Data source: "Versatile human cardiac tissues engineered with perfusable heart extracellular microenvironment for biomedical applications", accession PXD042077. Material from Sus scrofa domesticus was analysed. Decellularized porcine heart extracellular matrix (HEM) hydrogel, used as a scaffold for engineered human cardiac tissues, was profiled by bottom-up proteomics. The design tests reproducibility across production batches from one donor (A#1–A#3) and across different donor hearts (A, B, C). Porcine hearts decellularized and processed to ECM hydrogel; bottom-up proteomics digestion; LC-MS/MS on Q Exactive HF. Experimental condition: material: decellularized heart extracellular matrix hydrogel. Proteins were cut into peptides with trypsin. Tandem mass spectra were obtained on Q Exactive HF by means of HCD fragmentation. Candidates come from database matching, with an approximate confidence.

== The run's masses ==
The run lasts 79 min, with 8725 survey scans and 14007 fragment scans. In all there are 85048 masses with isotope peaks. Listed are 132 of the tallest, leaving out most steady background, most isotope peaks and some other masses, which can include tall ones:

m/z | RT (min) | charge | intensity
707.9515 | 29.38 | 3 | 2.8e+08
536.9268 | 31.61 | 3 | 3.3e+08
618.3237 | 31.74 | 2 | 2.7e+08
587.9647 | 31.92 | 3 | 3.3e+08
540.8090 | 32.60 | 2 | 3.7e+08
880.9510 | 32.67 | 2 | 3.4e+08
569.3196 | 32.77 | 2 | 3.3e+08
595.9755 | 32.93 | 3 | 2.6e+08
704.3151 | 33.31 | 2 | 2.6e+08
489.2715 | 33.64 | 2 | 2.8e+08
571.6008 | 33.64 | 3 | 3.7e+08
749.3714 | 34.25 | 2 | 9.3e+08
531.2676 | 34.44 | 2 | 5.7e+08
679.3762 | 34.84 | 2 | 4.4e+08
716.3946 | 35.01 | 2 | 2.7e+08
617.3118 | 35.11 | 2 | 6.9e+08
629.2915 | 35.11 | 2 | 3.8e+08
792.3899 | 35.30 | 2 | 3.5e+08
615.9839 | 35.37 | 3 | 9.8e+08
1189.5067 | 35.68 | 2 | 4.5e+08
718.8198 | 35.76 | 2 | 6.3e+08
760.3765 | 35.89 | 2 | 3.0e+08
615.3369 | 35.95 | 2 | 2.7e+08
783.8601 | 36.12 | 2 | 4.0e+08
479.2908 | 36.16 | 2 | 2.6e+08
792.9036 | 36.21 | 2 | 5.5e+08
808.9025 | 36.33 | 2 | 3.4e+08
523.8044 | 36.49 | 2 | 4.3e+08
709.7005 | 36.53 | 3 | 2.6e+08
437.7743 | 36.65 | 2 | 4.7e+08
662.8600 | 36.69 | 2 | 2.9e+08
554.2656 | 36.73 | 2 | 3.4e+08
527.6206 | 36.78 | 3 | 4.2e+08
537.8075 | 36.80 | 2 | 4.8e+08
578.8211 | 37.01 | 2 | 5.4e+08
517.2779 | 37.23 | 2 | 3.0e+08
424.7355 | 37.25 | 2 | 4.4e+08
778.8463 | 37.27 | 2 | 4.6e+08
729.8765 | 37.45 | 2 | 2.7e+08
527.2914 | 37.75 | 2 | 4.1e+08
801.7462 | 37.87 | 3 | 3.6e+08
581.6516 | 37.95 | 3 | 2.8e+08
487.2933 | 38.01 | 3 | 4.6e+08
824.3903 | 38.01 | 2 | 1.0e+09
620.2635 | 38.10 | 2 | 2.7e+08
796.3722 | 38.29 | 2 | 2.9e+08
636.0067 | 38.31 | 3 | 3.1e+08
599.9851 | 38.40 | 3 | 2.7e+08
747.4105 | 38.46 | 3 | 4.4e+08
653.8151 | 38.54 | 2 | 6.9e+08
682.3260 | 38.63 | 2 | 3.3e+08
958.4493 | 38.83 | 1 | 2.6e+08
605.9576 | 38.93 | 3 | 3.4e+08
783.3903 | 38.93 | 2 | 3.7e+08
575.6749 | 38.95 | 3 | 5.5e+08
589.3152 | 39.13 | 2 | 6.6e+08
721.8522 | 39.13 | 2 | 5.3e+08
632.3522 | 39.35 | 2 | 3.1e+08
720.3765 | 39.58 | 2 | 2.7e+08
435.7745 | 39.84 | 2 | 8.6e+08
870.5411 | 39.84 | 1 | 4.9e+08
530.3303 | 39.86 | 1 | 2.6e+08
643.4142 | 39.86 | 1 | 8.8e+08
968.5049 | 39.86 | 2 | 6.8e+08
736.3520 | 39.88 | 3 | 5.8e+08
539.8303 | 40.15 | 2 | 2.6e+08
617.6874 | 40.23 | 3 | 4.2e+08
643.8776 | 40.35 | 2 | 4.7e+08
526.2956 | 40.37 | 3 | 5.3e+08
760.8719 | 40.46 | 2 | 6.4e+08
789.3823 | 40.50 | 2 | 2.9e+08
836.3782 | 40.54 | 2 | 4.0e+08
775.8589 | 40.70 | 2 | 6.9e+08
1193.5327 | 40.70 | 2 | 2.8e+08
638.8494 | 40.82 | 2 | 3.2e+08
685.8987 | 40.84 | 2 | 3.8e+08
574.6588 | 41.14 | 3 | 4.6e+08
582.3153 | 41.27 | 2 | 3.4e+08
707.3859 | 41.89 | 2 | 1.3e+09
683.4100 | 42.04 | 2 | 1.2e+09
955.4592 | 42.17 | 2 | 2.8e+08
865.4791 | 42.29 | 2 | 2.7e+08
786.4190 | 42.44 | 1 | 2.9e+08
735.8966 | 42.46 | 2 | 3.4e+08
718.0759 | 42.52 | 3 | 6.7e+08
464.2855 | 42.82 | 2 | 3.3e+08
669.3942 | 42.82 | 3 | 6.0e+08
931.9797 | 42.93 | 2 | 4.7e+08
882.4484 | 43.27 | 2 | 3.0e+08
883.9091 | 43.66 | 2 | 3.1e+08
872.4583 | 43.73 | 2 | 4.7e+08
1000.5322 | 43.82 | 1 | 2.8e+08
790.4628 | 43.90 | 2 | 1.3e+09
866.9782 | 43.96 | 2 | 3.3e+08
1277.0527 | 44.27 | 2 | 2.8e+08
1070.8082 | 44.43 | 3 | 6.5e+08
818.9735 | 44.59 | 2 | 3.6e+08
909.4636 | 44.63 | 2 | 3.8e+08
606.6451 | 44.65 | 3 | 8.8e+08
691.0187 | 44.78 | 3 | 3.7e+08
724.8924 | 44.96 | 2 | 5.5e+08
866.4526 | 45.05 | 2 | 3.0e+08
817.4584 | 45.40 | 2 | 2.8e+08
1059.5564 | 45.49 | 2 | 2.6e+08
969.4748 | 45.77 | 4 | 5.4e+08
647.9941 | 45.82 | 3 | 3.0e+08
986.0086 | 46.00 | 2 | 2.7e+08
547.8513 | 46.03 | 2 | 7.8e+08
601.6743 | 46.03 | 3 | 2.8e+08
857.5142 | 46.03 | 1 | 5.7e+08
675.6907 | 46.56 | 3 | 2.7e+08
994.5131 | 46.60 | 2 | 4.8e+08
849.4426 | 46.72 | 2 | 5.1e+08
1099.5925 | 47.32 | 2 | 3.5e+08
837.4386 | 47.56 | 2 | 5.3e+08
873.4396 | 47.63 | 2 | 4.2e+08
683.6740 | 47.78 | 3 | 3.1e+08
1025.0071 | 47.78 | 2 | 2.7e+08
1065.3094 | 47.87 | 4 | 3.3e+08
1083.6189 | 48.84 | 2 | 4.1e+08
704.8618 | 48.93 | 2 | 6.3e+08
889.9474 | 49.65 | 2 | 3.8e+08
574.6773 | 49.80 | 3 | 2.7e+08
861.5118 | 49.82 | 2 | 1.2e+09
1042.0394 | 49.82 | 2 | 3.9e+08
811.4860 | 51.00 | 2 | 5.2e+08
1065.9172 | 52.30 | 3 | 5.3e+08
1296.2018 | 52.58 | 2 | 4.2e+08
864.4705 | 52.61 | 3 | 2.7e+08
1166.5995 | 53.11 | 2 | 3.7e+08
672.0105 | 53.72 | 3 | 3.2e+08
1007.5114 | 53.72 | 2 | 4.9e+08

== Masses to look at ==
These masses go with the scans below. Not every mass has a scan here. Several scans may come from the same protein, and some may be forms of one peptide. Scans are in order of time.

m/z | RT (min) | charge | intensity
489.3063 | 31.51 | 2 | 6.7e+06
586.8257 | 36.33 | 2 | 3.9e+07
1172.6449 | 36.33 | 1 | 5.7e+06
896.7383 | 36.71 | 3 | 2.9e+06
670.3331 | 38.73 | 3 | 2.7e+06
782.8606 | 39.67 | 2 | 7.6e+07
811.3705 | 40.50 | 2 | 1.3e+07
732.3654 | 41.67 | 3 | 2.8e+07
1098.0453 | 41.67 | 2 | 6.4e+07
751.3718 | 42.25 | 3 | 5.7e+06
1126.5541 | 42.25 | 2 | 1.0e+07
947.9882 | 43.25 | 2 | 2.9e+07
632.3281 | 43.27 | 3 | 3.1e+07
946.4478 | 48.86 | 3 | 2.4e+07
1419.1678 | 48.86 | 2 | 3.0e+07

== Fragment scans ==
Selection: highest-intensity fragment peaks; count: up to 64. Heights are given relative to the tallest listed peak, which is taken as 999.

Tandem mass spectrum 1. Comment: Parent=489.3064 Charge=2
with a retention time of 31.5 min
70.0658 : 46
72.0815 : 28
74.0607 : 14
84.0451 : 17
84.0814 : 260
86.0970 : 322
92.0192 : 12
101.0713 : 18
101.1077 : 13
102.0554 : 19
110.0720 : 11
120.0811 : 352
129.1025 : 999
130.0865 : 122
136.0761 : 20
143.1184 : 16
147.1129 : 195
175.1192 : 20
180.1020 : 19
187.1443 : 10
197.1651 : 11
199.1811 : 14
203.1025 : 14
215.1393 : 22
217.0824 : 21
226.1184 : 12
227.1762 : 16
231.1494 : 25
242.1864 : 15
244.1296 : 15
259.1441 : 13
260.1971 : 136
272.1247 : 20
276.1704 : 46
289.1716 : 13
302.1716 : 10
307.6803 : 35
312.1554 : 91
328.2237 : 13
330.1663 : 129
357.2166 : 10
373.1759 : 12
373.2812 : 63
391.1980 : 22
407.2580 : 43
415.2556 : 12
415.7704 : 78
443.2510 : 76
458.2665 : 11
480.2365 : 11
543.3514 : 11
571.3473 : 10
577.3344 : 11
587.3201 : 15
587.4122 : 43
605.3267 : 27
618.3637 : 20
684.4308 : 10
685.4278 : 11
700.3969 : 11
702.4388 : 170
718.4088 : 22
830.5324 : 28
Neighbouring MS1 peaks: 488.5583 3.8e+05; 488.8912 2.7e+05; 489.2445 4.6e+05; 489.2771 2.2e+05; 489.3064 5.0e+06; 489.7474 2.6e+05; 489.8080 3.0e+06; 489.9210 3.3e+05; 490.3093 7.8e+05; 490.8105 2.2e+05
Assigned peaks: 74.0607 Imm-T; 84.0814 Imm-K-NH3; 86.0970 Imm-L/I; 101.1077 Imm-K; 120.0811 Imm-F; 129.1025 y1-H2O; 130.0865 y1-NH3; 147.1129 y1; 187.1443 TI-CO internal; 199.1811 II-CO internal; 215.1393 TI internal; 217.0824 DT internal; 227.1762 II internal; 242.1864 y2-H2O; 244.1296 KD internal; 259.1441 b2-NH3; 260.1971 y2; 276.1704 b2; 312.1554 DTI-H2O internal; 328.2237 TII internal; 330.1663 DTI internal; 373.2812 y3; 391.1980 b3; 407.2580 y7-NH3²⁺; 415.7704 y7²⁺; 443.2510 DTII internal; 577.3344 a5; 587.3201 b5-H2O; 587.4122 y5; 605.3267 b5; 684.4308 y6-H2O; 700.3969 b6-H2O; 702.4388 y6; 718.4088 b6; 830.5324 y7
Candidate sequences:
1) FKDTIILK (confidence 99%)
From: Titin (A0A8D0P1X1)

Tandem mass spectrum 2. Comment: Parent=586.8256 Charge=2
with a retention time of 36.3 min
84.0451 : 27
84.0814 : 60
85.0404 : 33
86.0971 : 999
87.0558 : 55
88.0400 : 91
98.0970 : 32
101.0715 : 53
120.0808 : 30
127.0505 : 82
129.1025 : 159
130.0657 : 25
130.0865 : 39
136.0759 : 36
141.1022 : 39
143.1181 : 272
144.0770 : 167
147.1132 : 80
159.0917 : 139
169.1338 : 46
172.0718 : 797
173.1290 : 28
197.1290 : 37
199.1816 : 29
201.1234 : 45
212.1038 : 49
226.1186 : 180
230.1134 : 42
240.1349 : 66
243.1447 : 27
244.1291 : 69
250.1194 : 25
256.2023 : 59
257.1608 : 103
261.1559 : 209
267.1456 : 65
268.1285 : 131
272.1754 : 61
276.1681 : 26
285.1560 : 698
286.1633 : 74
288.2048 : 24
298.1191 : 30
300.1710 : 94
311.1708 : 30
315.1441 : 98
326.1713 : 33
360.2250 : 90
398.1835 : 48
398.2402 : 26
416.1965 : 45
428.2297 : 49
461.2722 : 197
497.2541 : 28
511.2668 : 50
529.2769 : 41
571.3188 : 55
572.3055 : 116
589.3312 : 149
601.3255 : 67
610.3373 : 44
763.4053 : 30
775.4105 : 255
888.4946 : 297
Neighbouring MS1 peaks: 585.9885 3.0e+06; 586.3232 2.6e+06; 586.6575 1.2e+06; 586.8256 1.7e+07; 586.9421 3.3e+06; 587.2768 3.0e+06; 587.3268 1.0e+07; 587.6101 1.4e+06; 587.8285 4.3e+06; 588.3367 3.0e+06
Assigned peaks: 84.0451 Imm-Q-NH3; 84.0814 Imm-K-NH3; 86.0971 Imm-L/I; 87.0558 a1; 101.0715 Imm-Q; 129.1025 y1-H2O; 130.0865 y1-NH3; 144.0770 a2; 147.1132 y1; 159.0917 Imm-W; 172.0718 b2; 173.1290 TV-CO internal; 201.1234 TV internal; 212.1038 QT-H2O internal; 230.1134 QT internal; 243.1447 y2-H2O; 244.1291 y2-NH3; 257.1608 a3; 261.1559 y2; 267.1456 b3-H2O; 268.1285 b3-NH3; 272.1754 LW-CO internal; 285.1560 b3; 286.1633 y5-H2O²⁺; 300.1710 LW internal; 315.1441 WQ internal; 360.2250 y3; 398.1835 WQT-H2O internal; 398.2402 b4; 416.1965 WQT internal; 428.2297 LWQ internal; 461.2722 y4; 529.2769 LWQT internal; 571.3188 y5-H2O; 572.3055 y5-NH3; 589.3312 y5; 775.4105 y6; 888.4946 y7
Candidate sequences:
1) NGILWQTVNK (confidence 99%)
From: Titin (A0A8D0P1X1)

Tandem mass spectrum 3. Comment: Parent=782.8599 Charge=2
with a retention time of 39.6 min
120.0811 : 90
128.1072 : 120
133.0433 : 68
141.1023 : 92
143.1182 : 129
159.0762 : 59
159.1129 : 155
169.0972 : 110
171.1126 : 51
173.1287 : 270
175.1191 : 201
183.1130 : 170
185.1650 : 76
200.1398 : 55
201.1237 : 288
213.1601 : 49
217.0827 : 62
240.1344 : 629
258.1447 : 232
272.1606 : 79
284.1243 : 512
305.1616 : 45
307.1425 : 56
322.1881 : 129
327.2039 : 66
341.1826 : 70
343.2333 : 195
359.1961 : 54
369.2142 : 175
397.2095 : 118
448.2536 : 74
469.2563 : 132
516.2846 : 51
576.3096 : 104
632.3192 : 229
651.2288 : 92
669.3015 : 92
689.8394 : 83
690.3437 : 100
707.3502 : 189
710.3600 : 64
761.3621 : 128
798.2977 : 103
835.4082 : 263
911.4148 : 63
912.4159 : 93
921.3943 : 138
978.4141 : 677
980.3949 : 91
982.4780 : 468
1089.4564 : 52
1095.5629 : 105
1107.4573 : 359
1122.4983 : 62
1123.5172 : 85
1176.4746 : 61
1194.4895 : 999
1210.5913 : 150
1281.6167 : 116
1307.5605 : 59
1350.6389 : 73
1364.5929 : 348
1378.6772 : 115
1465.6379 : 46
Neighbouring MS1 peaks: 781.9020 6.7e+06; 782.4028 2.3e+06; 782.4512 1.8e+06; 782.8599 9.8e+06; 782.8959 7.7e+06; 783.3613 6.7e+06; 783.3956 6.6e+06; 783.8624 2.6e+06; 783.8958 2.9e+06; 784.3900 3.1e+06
Assigned peaks: 120.0811 Imm-F; 133.0433 Imm-C(cam); 143.1182 GL-CO internal; 159.0762 TG internal; 171.1126 GL internal; 173.1287 a2; 175.1191 y1; 183.1130 b2-H2O; 201.1237 b2; 217.0827 SE internal; 240.1344 b3-H2O; 258.1447 b3; 272.1606 TGL internal; 305.1616 y2-NH3; 322.1881 y2; 469.2563 y3; 632.3192 y4; 761.3621 y5; 921.3943 y6; 978.4141 y7; 1089.4564 y8-H2O; 1107.4573 y8; 1176.4746 y9-H2O; 1194.4895 y9; 1364.5929 y11; 1465.6379 y12
Candidate sequences:
1) VTGLSEGC[+57.0215]EYFFR (confidence 99%)
From: Titin (A0A8D0P1X1)

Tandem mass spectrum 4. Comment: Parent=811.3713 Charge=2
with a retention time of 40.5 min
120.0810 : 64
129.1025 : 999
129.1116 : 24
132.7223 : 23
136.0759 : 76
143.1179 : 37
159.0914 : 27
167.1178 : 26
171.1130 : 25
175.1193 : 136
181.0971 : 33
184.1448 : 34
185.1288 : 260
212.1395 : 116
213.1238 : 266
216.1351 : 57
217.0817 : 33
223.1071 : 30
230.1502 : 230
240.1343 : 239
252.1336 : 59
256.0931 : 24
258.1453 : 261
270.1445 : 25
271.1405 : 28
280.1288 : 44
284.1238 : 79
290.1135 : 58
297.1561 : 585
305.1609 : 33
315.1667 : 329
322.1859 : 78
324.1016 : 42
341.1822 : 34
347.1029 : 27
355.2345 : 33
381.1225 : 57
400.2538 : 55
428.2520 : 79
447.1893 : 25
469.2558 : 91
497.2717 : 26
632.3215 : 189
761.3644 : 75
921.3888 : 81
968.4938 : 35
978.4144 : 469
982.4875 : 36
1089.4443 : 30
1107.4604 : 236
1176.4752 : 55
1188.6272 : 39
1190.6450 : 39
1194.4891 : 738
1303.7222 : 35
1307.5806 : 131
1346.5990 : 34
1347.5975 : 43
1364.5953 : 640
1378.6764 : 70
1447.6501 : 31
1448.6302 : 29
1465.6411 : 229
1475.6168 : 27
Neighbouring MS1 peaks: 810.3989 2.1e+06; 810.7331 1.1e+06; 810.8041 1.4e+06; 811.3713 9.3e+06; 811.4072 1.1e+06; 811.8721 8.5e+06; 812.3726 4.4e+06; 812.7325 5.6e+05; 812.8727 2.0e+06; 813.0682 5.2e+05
Compared with scan 3, this peptide measures about 57.02 Da heavier. Shared peaks include that scan's y4, y5, y6, y7, y8, y9, y11 and y12. Moved by the same mass: scan 3's b2 to 258.1453, b3 to 315.1667.
Assigned peaks: 120.0810 Imm-F; 129.1025 a1; 136.0759 Imm-Y; 143.1179 GL-CO internal; 171.1130 GL internal; 175.1193 y1; 217.0817 SE internal; 230.1502 a2; 240.1343 b2-H2O; 258.1453 b2; 297.1561 b3-H2O; 305.1609 y2-NH3; 315.1667 b3; 322.1859 y2; 347.1029 EGC[+57.0215] internal; 400.2538 a4; 428.2520 b4; 469.2558 y3; 497.2717 b5-H2O; 632.3215 y4; 761.3644 y5; 921.3888 y6; 978.4144 y7; 1089.4443 y8-H2O; 1107.4604 y8; 1176.4752 y9-H2O; 1194.4891 y9; 1307.5806 y10; 1346.5990 y11-H2O; 1347.5975 y11-H2O iso1; 1364.5953 y11; 1448.6302 y12-NH3; 1465.6411 y12
Candidate sequences:
1) [+57.0215]-VTGLSEGC[+57.0215]EYFFR (confidence 80%)
From: Titin (A0A8D0P1X1), if the peptide is right

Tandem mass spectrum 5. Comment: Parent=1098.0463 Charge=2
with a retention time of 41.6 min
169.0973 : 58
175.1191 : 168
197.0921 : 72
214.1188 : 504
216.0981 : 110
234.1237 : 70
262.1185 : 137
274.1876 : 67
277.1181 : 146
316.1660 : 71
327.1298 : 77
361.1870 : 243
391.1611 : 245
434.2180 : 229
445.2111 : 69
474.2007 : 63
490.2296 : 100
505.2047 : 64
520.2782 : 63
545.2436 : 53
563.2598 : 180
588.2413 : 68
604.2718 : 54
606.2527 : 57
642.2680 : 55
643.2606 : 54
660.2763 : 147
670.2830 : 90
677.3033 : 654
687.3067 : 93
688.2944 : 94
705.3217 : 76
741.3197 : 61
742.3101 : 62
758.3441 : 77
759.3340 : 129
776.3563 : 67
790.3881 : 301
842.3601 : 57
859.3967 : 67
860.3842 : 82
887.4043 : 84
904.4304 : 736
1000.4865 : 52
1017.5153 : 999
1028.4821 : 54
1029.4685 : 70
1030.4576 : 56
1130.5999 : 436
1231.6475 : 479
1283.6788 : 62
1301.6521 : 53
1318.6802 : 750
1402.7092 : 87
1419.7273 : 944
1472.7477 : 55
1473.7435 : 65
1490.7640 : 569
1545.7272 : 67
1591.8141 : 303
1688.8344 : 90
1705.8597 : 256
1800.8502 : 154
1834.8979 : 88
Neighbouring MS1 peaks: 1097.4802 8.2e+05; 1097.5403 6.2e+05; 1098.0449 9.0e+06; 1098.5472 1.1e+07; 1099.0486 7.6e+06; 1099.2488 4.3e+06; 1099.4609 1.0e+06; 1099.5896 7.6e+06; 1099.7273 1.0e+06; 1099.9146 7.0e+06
Assigned peaks: 175.1191 y1; 197.0921 b2-NH3; 214.1188 b2; 216.0981 NT internal; 234.1237 NF-CO internal; 262.1185 NF internal; 274.1876 y2; 277.1181 FE internal; 361.1870 b3; 391.1611 NFE internal; 434.2180 y3; 490.2296 b4; 505.2047 NFEN internal; 563.2598 y4; 604.2718 b5; 660.2763 y5-NH3; 677.3033 y5; 687.3067 b6-H2O; 688.2944 b6-NH3; 705.3217 b6; 758.3441 b7-H2O; 759.3340 b7-NH3; 776.3563 b7; 790.3881 y6; 859.3967 b8-H2O; 860.3842 b8-NH3; 887.4043 y7-NH3; 904.4304 y7; 1000.4865 y8-NH3; 1017.5153 y8; 1130.5999 y9; 1231.6475 y10; 1301.6521 y11-NH3; 1318.6802 y11; 1402.7092 y12-NH3; 1419.7273 y12; 1472.7477 y13-H2O; 1473.7435 y13-NH3; 1490.7640 y13; 1591.8141 y14; 1688.8344 y15-NH3; 1705.8597 y15; 1834.8979 y16
Candidate sequences:
1) VNFENTATSTILNINEC[+57.0215]VR (confidence 99%)
From: Titin (A0A8D0P1X1)

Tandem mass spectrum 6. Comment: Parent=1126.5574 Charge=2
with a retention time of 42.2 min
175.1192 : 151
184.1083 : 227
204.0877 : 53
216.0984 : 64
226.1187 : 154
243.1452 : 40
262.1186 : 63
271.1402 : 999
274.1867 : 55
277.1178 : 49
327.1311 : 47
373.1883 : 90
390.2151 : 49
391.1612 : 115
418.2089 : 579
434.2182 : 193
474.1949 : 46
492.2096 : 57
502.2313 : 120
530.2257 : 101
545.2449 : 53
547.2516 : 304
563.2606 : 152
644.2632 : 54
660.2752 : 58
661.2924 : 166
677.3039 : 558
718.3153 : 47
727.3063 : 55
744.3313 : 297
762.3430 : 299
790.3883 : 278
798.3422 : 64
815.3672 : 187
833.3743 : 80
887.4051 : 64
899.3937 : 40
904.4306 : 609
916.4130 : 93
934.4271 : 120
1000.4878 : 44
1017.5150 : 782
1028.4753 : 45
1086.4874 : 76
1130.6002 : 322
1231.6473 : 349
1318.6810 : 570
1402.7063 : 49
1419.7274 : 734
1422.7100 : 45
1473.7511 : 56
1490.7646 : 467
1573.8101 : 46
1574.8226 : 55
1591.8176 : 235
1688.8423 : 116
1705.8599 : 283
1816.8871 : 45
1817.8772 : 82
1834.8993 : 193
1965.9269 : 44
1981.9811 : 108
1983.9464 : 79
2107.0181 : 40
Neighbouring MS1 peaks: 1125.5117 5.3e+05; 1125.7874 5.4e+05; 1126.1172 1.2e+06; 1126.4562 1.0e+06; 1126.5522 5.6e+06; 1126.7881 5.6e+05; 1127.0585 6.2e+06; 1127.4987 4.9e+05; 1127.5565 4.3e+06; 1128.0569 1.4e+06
Against scan 5, the neutral mass is about 57.02 Da heavier. Shared peaks include that scan's y9, y10, y11, y12, y13, y14, y15 and y16. Moved by the same mass: that scan's b2 to 271.1402, b3 to 418.2089, b4 to 547.2516, b5 to 661.2924, b6 to 762.3430.
Assigned peaks: 175.1192 y1; 216.0984 NT internal; 243.1452 a2; 262.1186 NF internal; 271.1402 b2; 274.1867 y2; 277.1178 FE internal; 390.2151 a3; 391.1612 NFE internal; 418.2089 b3; 434.2182 y3; 492.2096 FENT internal; 530.2257 b4-NH3; 545.2449 y4-H2O; 547.2516 b4; 563.2606 y4; 644.2632 b5-NH3; 660.2752 y5-NH3; 661.2924 b5; 677.3039 y5; 744.3313 b6-H2O; 762.3430 b6; 790.3883 y6; 815.3672 b7-H2O; 833.3743 b7; 887.4051 y7-NH3; 904.4306 y7; 916.4130 b8-H2O; 934.4271 b8; 1000.4878 y8-NH3; 1017.5150 y8; 1130.6002 y9; 1231.6473 y10; 1318.6810 y11; 1402.7063 y12-NH3; 1419.7274 y12; 1473.7511 y13-NH3; 1490.7646 y13; 1573.8101 y14-H2O; 1574.8226 y14-H2O iso1; 1591.8176 y14; 1688.8423 y15-NH3; 1705.8599 y15; 1816.8871 y16-H2O; 1817.8772 y16-NH3; 1834.8993 y16; 1981.9811 y17
Candidate sequences:
1) [+57.0215]-VNFENTATSTILNINEC[+57.0215]VR (confidence 65%)
From: Titin (A0A8D0P1X1), if the peptide is right

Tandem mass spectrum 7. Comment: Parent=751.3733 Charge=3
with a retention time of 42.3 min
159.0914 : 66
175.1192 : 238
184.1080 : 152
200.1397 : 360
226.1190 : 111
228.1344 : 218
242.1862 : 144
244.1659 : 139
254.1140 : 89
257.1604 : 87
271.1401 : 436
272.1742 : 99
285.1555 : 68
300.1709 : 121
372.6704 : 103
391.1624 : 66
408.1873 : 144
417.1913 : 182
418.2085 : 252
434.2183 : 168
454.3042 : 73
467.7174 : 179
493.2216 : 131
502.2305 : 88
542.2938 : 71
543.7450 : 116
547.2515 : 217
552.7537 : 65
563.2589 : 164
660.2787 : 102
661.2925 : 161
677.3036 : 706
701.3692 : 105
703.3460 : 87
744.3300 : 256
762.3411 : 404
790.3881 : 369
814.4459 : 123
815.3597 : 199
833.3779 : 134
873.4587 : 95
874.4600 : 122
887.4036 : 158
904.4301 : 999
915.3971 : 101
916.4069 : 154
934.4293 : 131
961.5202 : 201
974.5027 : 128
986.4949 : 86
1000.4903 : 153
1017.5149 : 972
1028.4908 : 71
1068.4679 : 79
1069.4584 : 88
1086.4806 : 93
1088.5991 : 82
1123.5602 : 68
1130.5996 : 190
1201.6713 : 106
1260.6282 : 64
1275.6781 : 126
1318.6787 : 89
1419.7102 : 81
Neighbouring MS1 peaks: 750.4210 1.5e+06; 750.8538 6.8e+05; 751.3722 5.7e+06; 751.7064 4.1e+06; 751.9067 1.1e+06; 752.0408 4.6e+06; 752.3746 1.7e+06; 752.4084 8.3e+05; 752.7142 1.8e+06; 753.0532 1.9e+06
Against scan 5, this peptide measures about 57.02 Da heavier. Shared peaks include that scan's y3, y4, y5, y6, y7, y8, y9 and y11. Moved by the same mass: that scan's b2 to 271.1401, b3 to 418.2085, b4 to 547.2515, b5 to 661.2925, b6 to 762.3411.
Assigned peaks: 175.1192 y1; 200.1397 LN-CO internal; 228.1344 LN internal; 254.1140 b2-NH3; 257.1604 y2-NH3; 271.1401 b2; 391.1624 NFE internal; 417.1913 y3-NH3; 418.2085 b3; 434.2183 y3; 454.3042 ILNI internal; 547.2515 b4; 563.2589 y4; 660.2787 y5-NH3; 661.2925 b5; 677.3036 y5; 744.3300 b6-H2O; 762.3411 b6; 790.3881 y6; 833.3779 b7; 887.4036 y7-NH3; 904.4301 y7; 934.4293 b8; 1000.4903 y8-NH3; 1017.5149 y8; 1130.5996 y9; 1318.6787 y11
Candidate sequences:
1) [+57.0215]-VNFENTATSTILNINEC[+57.0215]VR (confidence 70%)
From: Titin (A0A8D0P1X1), if the peptide is right

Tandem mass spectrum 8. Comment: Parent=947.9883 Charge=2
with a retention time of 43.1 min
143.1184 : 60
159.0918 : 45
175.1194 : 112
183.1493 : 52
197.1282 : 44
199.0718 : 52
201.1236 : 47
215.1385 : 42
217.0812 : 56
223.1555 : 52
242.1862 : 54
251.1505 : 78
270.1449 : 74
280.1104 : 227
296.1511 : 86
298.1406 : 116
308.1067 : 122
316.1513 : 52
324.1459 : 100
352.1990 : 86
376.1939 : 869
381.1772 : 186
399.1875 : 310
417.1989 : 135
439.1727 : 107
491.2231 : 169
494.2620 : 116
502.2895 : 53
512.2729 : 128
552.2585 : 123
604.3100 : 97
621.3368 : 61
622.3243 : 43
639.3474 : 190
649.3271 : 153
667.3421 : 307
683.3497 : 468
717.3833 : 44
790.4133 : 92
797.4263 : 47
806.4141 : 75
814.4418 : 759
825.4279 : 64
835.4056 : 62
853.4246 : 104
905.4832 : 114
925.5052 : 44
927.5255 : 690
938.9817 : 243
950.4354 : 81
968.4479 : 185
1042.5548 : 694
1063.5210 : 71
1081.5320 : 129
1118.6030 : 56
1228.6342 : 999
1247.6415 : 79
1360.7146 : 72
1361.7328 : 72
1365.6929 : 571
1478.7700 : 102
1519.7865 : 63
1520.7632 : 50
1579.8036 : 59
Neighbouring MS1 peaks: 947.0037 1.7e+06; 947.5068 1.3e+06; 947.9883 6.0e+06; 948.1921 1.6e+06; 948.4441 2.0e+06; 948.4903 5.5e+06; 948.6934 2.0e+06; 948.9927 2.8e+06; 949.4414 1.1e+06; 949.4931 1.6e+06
Assigned peaks: 159.0918 Imm-W; 175.1194 y1; 197.1282 TL-H2O internal; 199.0718 b2-H2O; 201.1236 VT internal; 215.1385 TL internal; 217.0812 b2; 223.1555 LH-CO internal; 251.1505 LH internal; 296.1511 HW-CO internal; 298.1406 b3-H2O; 316.1513 b3; 324.1459 HW internal; 352.1990 TLH internal; 376.1939 y4; 399.1875 b4-H2O; 417.1989 b4; 439.1727 HWD internal; 491.2231 y5; 512.2729 b5-H2O; 552.2585 LHWD internal; 604.3100 y6; 639.3474 a6; 649.3271 b6-H2O; 667.3421 b6; 683.3497 y12²⁺; 717.3833 y7; 790.4133 y14²⁺; 814.4418 y8; 825.4279 a7; 835.4056 b7-H2O; 853.4246 b7; 927.5255 y9; 938.9817 p-H2O²⁺; 950.4354 b8-H2O; 968.4479 b8; 1042.5548 y10; 1063.5210 b9-H2O; 1081.5320 b9; 1228.6342 y11; 1365.6929 y12; 1478.7700 y13; 1519.7865 b13
Candidate sequences:
1) ESVTLHWDLPLIDGGSR (confidence 99%)
From: Titin (A0A8D0P1X1)

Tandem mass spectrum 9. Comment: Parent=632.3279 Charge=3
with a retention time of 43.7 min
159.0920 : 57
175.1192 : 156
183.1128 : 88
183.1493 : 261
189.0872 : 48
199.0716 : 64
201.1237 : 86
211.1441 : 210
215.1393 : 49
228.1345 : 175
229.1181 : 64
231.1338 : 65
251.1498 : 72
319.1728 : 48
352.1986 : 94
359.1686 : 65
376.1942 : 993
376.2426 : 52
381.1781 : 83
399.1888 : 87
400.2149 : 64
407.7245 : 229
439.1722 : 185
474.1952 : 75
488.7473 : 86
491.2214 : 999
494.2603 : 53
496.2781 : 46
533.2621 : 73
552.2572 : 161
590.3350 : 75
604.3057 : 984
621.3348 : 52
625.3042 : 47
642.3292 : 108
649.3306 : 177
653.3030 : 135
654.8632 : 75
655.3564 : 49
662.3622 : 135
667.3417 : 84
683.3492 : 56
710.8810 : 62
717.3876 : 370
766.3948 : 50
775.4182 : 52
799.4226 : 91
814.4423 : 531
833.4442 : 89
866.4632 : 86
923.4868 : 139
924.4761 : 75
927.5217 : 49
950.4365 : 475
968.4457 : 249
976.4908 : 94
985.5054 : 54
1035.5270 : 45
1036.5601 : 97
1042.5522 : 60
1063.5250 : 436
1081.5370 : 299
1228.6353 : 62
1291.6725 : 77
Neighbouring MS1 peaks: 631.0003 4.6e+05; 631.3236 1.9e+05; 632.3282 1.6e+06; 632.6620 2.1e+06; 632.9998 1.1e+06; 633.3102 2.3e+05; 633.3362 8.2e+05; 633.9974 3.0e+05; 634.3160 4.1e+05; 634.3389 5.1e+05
Same neutral mass as scan 8, in a different charge state. Shared peaks include that scan's y5, y6, y7, y8, y9, y10, y11 and y12²⁺.
Assigned peaks: 159.0920 Imm-W; 175.1192 y1; 183.1128 VT-H2O internal; 183.1493 LP-CO internal; 189.0872 a2; 199.0716 b2-H2O; 201.1237 VT internal; 211.1441 LP internal; 215.1393 TL internal; 229.1181 DL internal; 251.1498 LH internal; 319.1728 y3; 352.1986 TLH internal; 359.1686 y4-NH3; 376.1942 y4; 399.1888 b4-H2O; 407.7245 y8²⁺; 439.1722 HWD internal; 474.1952 y5-NH3; 491.2214 y5; 496.2781 PLIDG internal; 552.2572 LHWD internal; 604.3057 y6; 649.3306 b6-H2O; 667.3417 b6; 683.3492 y12²⁺; 717.3876 y7; 814.4423 y8; 927.5217 y9; 950.4365 b8-H2O; 968.4457 b8; 1042.5522 y10; 1063.5250 b9-H2O; 1081.5370 b9; 1228.6353 y11; 1291.6725 b11
Candidate sequences:
1) ESVTLHWDLPLIDGGSR (confidence 99%)
From: Titin (A0A8D0P1X1)

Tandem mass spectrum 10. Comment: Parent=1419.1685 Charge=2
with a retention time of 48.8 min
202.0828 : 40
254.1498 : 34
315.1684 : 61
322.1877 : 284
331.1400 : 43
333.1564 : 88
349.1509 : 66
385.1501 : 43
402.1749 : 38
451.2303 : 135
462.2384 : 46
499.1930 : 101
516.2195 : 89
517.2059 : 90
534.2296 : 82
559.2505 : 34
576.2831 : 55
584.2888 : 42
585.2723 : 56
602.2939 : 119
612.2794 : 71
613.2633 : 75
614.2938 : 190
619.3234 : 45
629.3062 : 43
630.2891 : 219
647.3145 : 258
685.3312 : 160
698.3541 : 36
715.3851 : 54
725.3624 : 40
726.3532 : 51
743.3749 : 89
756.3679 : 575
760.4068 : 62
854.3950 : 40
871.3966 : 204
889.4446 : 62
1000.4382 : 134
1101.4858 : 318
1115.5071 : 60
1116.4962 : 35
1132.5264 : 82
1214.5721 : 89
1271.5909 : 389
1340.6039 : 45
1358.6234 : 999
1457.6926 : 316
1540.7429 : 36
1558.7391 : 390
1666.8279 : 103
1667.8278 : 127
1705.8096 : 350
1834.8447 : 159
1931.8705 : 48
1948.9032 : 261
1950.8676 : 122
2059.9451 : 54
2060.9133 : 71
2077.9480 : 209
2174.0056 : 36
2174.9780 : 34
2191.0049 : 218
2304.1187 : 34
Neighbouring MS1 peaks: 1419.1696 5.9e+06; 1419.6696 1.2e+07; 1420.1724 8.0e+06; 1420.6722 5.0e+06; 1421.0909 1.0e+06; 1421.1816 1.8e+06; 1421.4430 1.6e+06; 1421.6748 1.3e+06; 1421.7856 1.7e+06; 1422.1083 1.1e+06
Assigned peaks: 202.0828 SN internal; 315.1684 SNI internal; 322.1877 y2; 331.1400 NFS-H2O internal; 333.1564 b3; 349.1509 NFS internal; 402.1749 b4-H2O; 451.2303 y3; 462.2384 FSNI internal; 516.2195 b5-H2O; 517.2059 b5-NH3; 534.2296 b5; 614.2938 y4; 619.3234 a6; 629.3062 b6-H2O; 630.2891 b6-NH3; 647.3145 b6; 685.3312 y5; 743.3749 b7-NH3; 756.3679 y6; 760.4068 b7; 871.3966 y7; 889.4446 b8; 1000.4382 y8; 1101.4858 y9; 1115.5071 b10-NH3; 1132.5264 b10; 1214.5721 y10; 1271.5909 y11; 1340.6039 y12-H2O; 1358.6234 y12; 1457.6926 y13; 1540.7429 y14-H2O; 1558.7391 y14; 1705.8096 y15; 1834.8447 y16; 1931.8705 y17-NH3; 1948.9032 y17; 2060.9133 y18-NH3; 2077.9480 y18; 2174.0056 y19-NH3; 2191.0049 y19; 2304.1187 y20
Candidate sequences:
1) ANFSNILENEFTVSGLTEDAAYEFR (confidence 99%)
From: Titin (A0A8D0P1X1)

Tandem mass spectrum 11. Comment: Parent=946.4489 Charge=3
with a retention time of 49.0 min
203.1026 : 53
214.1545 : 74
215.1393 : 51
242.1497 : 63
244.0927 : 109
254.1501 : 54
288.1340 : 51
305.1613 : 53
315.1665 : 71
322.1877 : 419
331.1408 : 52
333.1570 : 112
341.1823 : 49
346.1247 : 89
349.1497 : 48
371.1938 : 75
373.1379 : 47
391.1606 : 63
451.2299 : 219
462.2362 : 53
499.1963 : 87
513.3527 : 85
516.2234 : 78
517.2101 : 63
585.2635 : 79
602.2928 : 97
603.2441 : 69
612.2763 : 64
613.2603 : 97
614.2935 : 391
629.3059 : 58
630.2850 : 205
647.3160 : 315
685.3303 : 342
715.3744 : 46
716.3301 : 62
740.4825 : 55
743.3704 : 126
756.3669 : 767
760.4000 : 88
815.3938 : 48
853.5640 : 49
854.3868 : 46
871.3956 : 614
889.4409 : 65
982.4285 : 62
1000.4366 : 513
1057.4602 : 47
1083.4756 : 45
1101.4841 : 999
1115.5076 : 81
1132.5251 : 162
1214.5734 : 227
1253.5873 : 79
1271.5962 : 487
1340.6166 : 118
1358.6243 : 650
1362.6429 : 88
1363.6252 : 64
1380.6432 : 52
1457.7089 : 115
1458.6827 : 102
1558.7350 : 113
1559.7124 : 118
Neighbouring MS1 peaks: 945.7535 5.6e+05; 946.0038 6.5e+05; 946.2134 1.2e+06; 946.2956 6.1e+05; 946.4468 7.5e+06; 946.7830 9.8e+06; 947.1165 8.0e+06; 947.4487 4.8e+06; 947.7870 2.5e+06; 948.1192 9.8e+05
Same neutral mass as scan 10, at another charge and at about the same time. Shared peaks include scan 10's y6, y7, y8, y9, y10, y11, y12 and y14.
Assigned peaks: 215.1393 LT internal; 244.0927 EN internal; 305.1613 a3; 315.1665 SNI internal; 322.1877 y2; 331.1408 NFS-H2O internal; 333.1570 b3; 346.1247 TED internal; 349.1497 NFS internal; 373.1379 ENE internal; 391.1606 NEF internal; 451.2299 y3; 462.2362 FSNI internal; 516.2234 b5-H2O; 614.2935 y4; 629.3059 b6-H2O; 630.2850 b6-NH3; 647.3160 b6; 685.3303 y5; 743.3704 b7-NH3; 756.3669 y6; 760.4000 b7; 871.3956 y7; 889.4409 b8; 982.4285 y8-H2O; 1000.4366 y8; 1083.4756 y9-H2O; 1101.4841 y9; 1115.5076 b10-NH3; 1132.5251 b10; 1214.5734 y10; 1253.5873 y11-H2O; 1271.5962 y11; 1340.6166 y12-H2O; 1358.6243 y12; 1362.6429 b12-H2O; 1363.6252 b12-NH3; 1380.6432 b12; 1558.7350 y14
Candidate sequences:
1) ANFSNILENEFTVSGLTEDAAYEFR (confidence 99%)
From: Titin (A0A8D0P1X1)

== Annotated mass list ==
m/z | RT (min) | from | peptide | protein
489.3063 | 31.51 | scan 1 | FKDTIILK | Titin (A0A8D0P1X1)
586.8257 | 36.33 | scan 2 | NGILWQTVNK | Titin (A0A8D0P1X1)
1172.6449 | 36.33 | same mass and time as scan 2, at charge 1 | NGILWQTVNK | Titin (A0A8D0P1X1)
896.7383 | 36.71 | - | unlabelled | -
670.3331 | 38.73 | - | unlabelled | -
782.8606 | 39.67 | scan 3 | VTGLSEGC[+57.0215]EYFFR | Titin (A0A8D0P1X1)
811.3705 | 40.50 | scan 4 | [+57.0215]-VTGLSEGC[+57.0215]EYFFR (uncertain) | Titin (A0A8D0P1X1), if the peptide is right
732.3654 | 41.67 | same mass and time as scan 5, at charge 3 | VNFENTATSTILNINEC[+57.0215]VR | Titin (A0A8D0P1X1)
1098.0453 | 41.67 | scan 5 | VNFENTATSTILNINEC[+57.0215]VR | Titin (A0A8D0P1X1)
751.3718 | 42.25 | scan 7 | [+57.0215]-VNFENTATSTILNINEC[+57.0215]VR (uncertain) | Titin (A0A8D0P1X1), if the peptide is right
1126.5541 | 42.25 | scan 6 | [+57.0215]-VNFENTATSTILNINEC[+57.0215]VR (uncertain) | Titin (A0A8D0P1X1), if the peptide is right
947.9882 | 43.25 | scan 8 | ESVTLHWDLPLIDGGSR | Titin (A0A8D0P1X1)
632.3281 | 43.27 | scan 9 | ESVTLHWDLPLIDGGSR | Titin (A0A8D0P1X1)
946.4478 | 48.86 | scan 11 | ANFSNILENEFTVSGLTEDAAYEFR | Titin (A0A8D0P1X1)
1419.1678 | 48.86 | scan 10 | ANFSNILENEFTVSGLTEDAAYEFR | Titin (A0A8D0P1X1)

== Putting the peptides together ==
- Scans 1, 2, 3, 5, 8, 9, 10 and 11: 6 peptides of Titin (A0A8D0P1X1). These scans cover residues 14490-14506, 14536-14548, 14720-14738, 14909-14918, 15014-15038 and 15075-15082 of its 27034 residues. Scans 4, 6 and 7 may belong here too.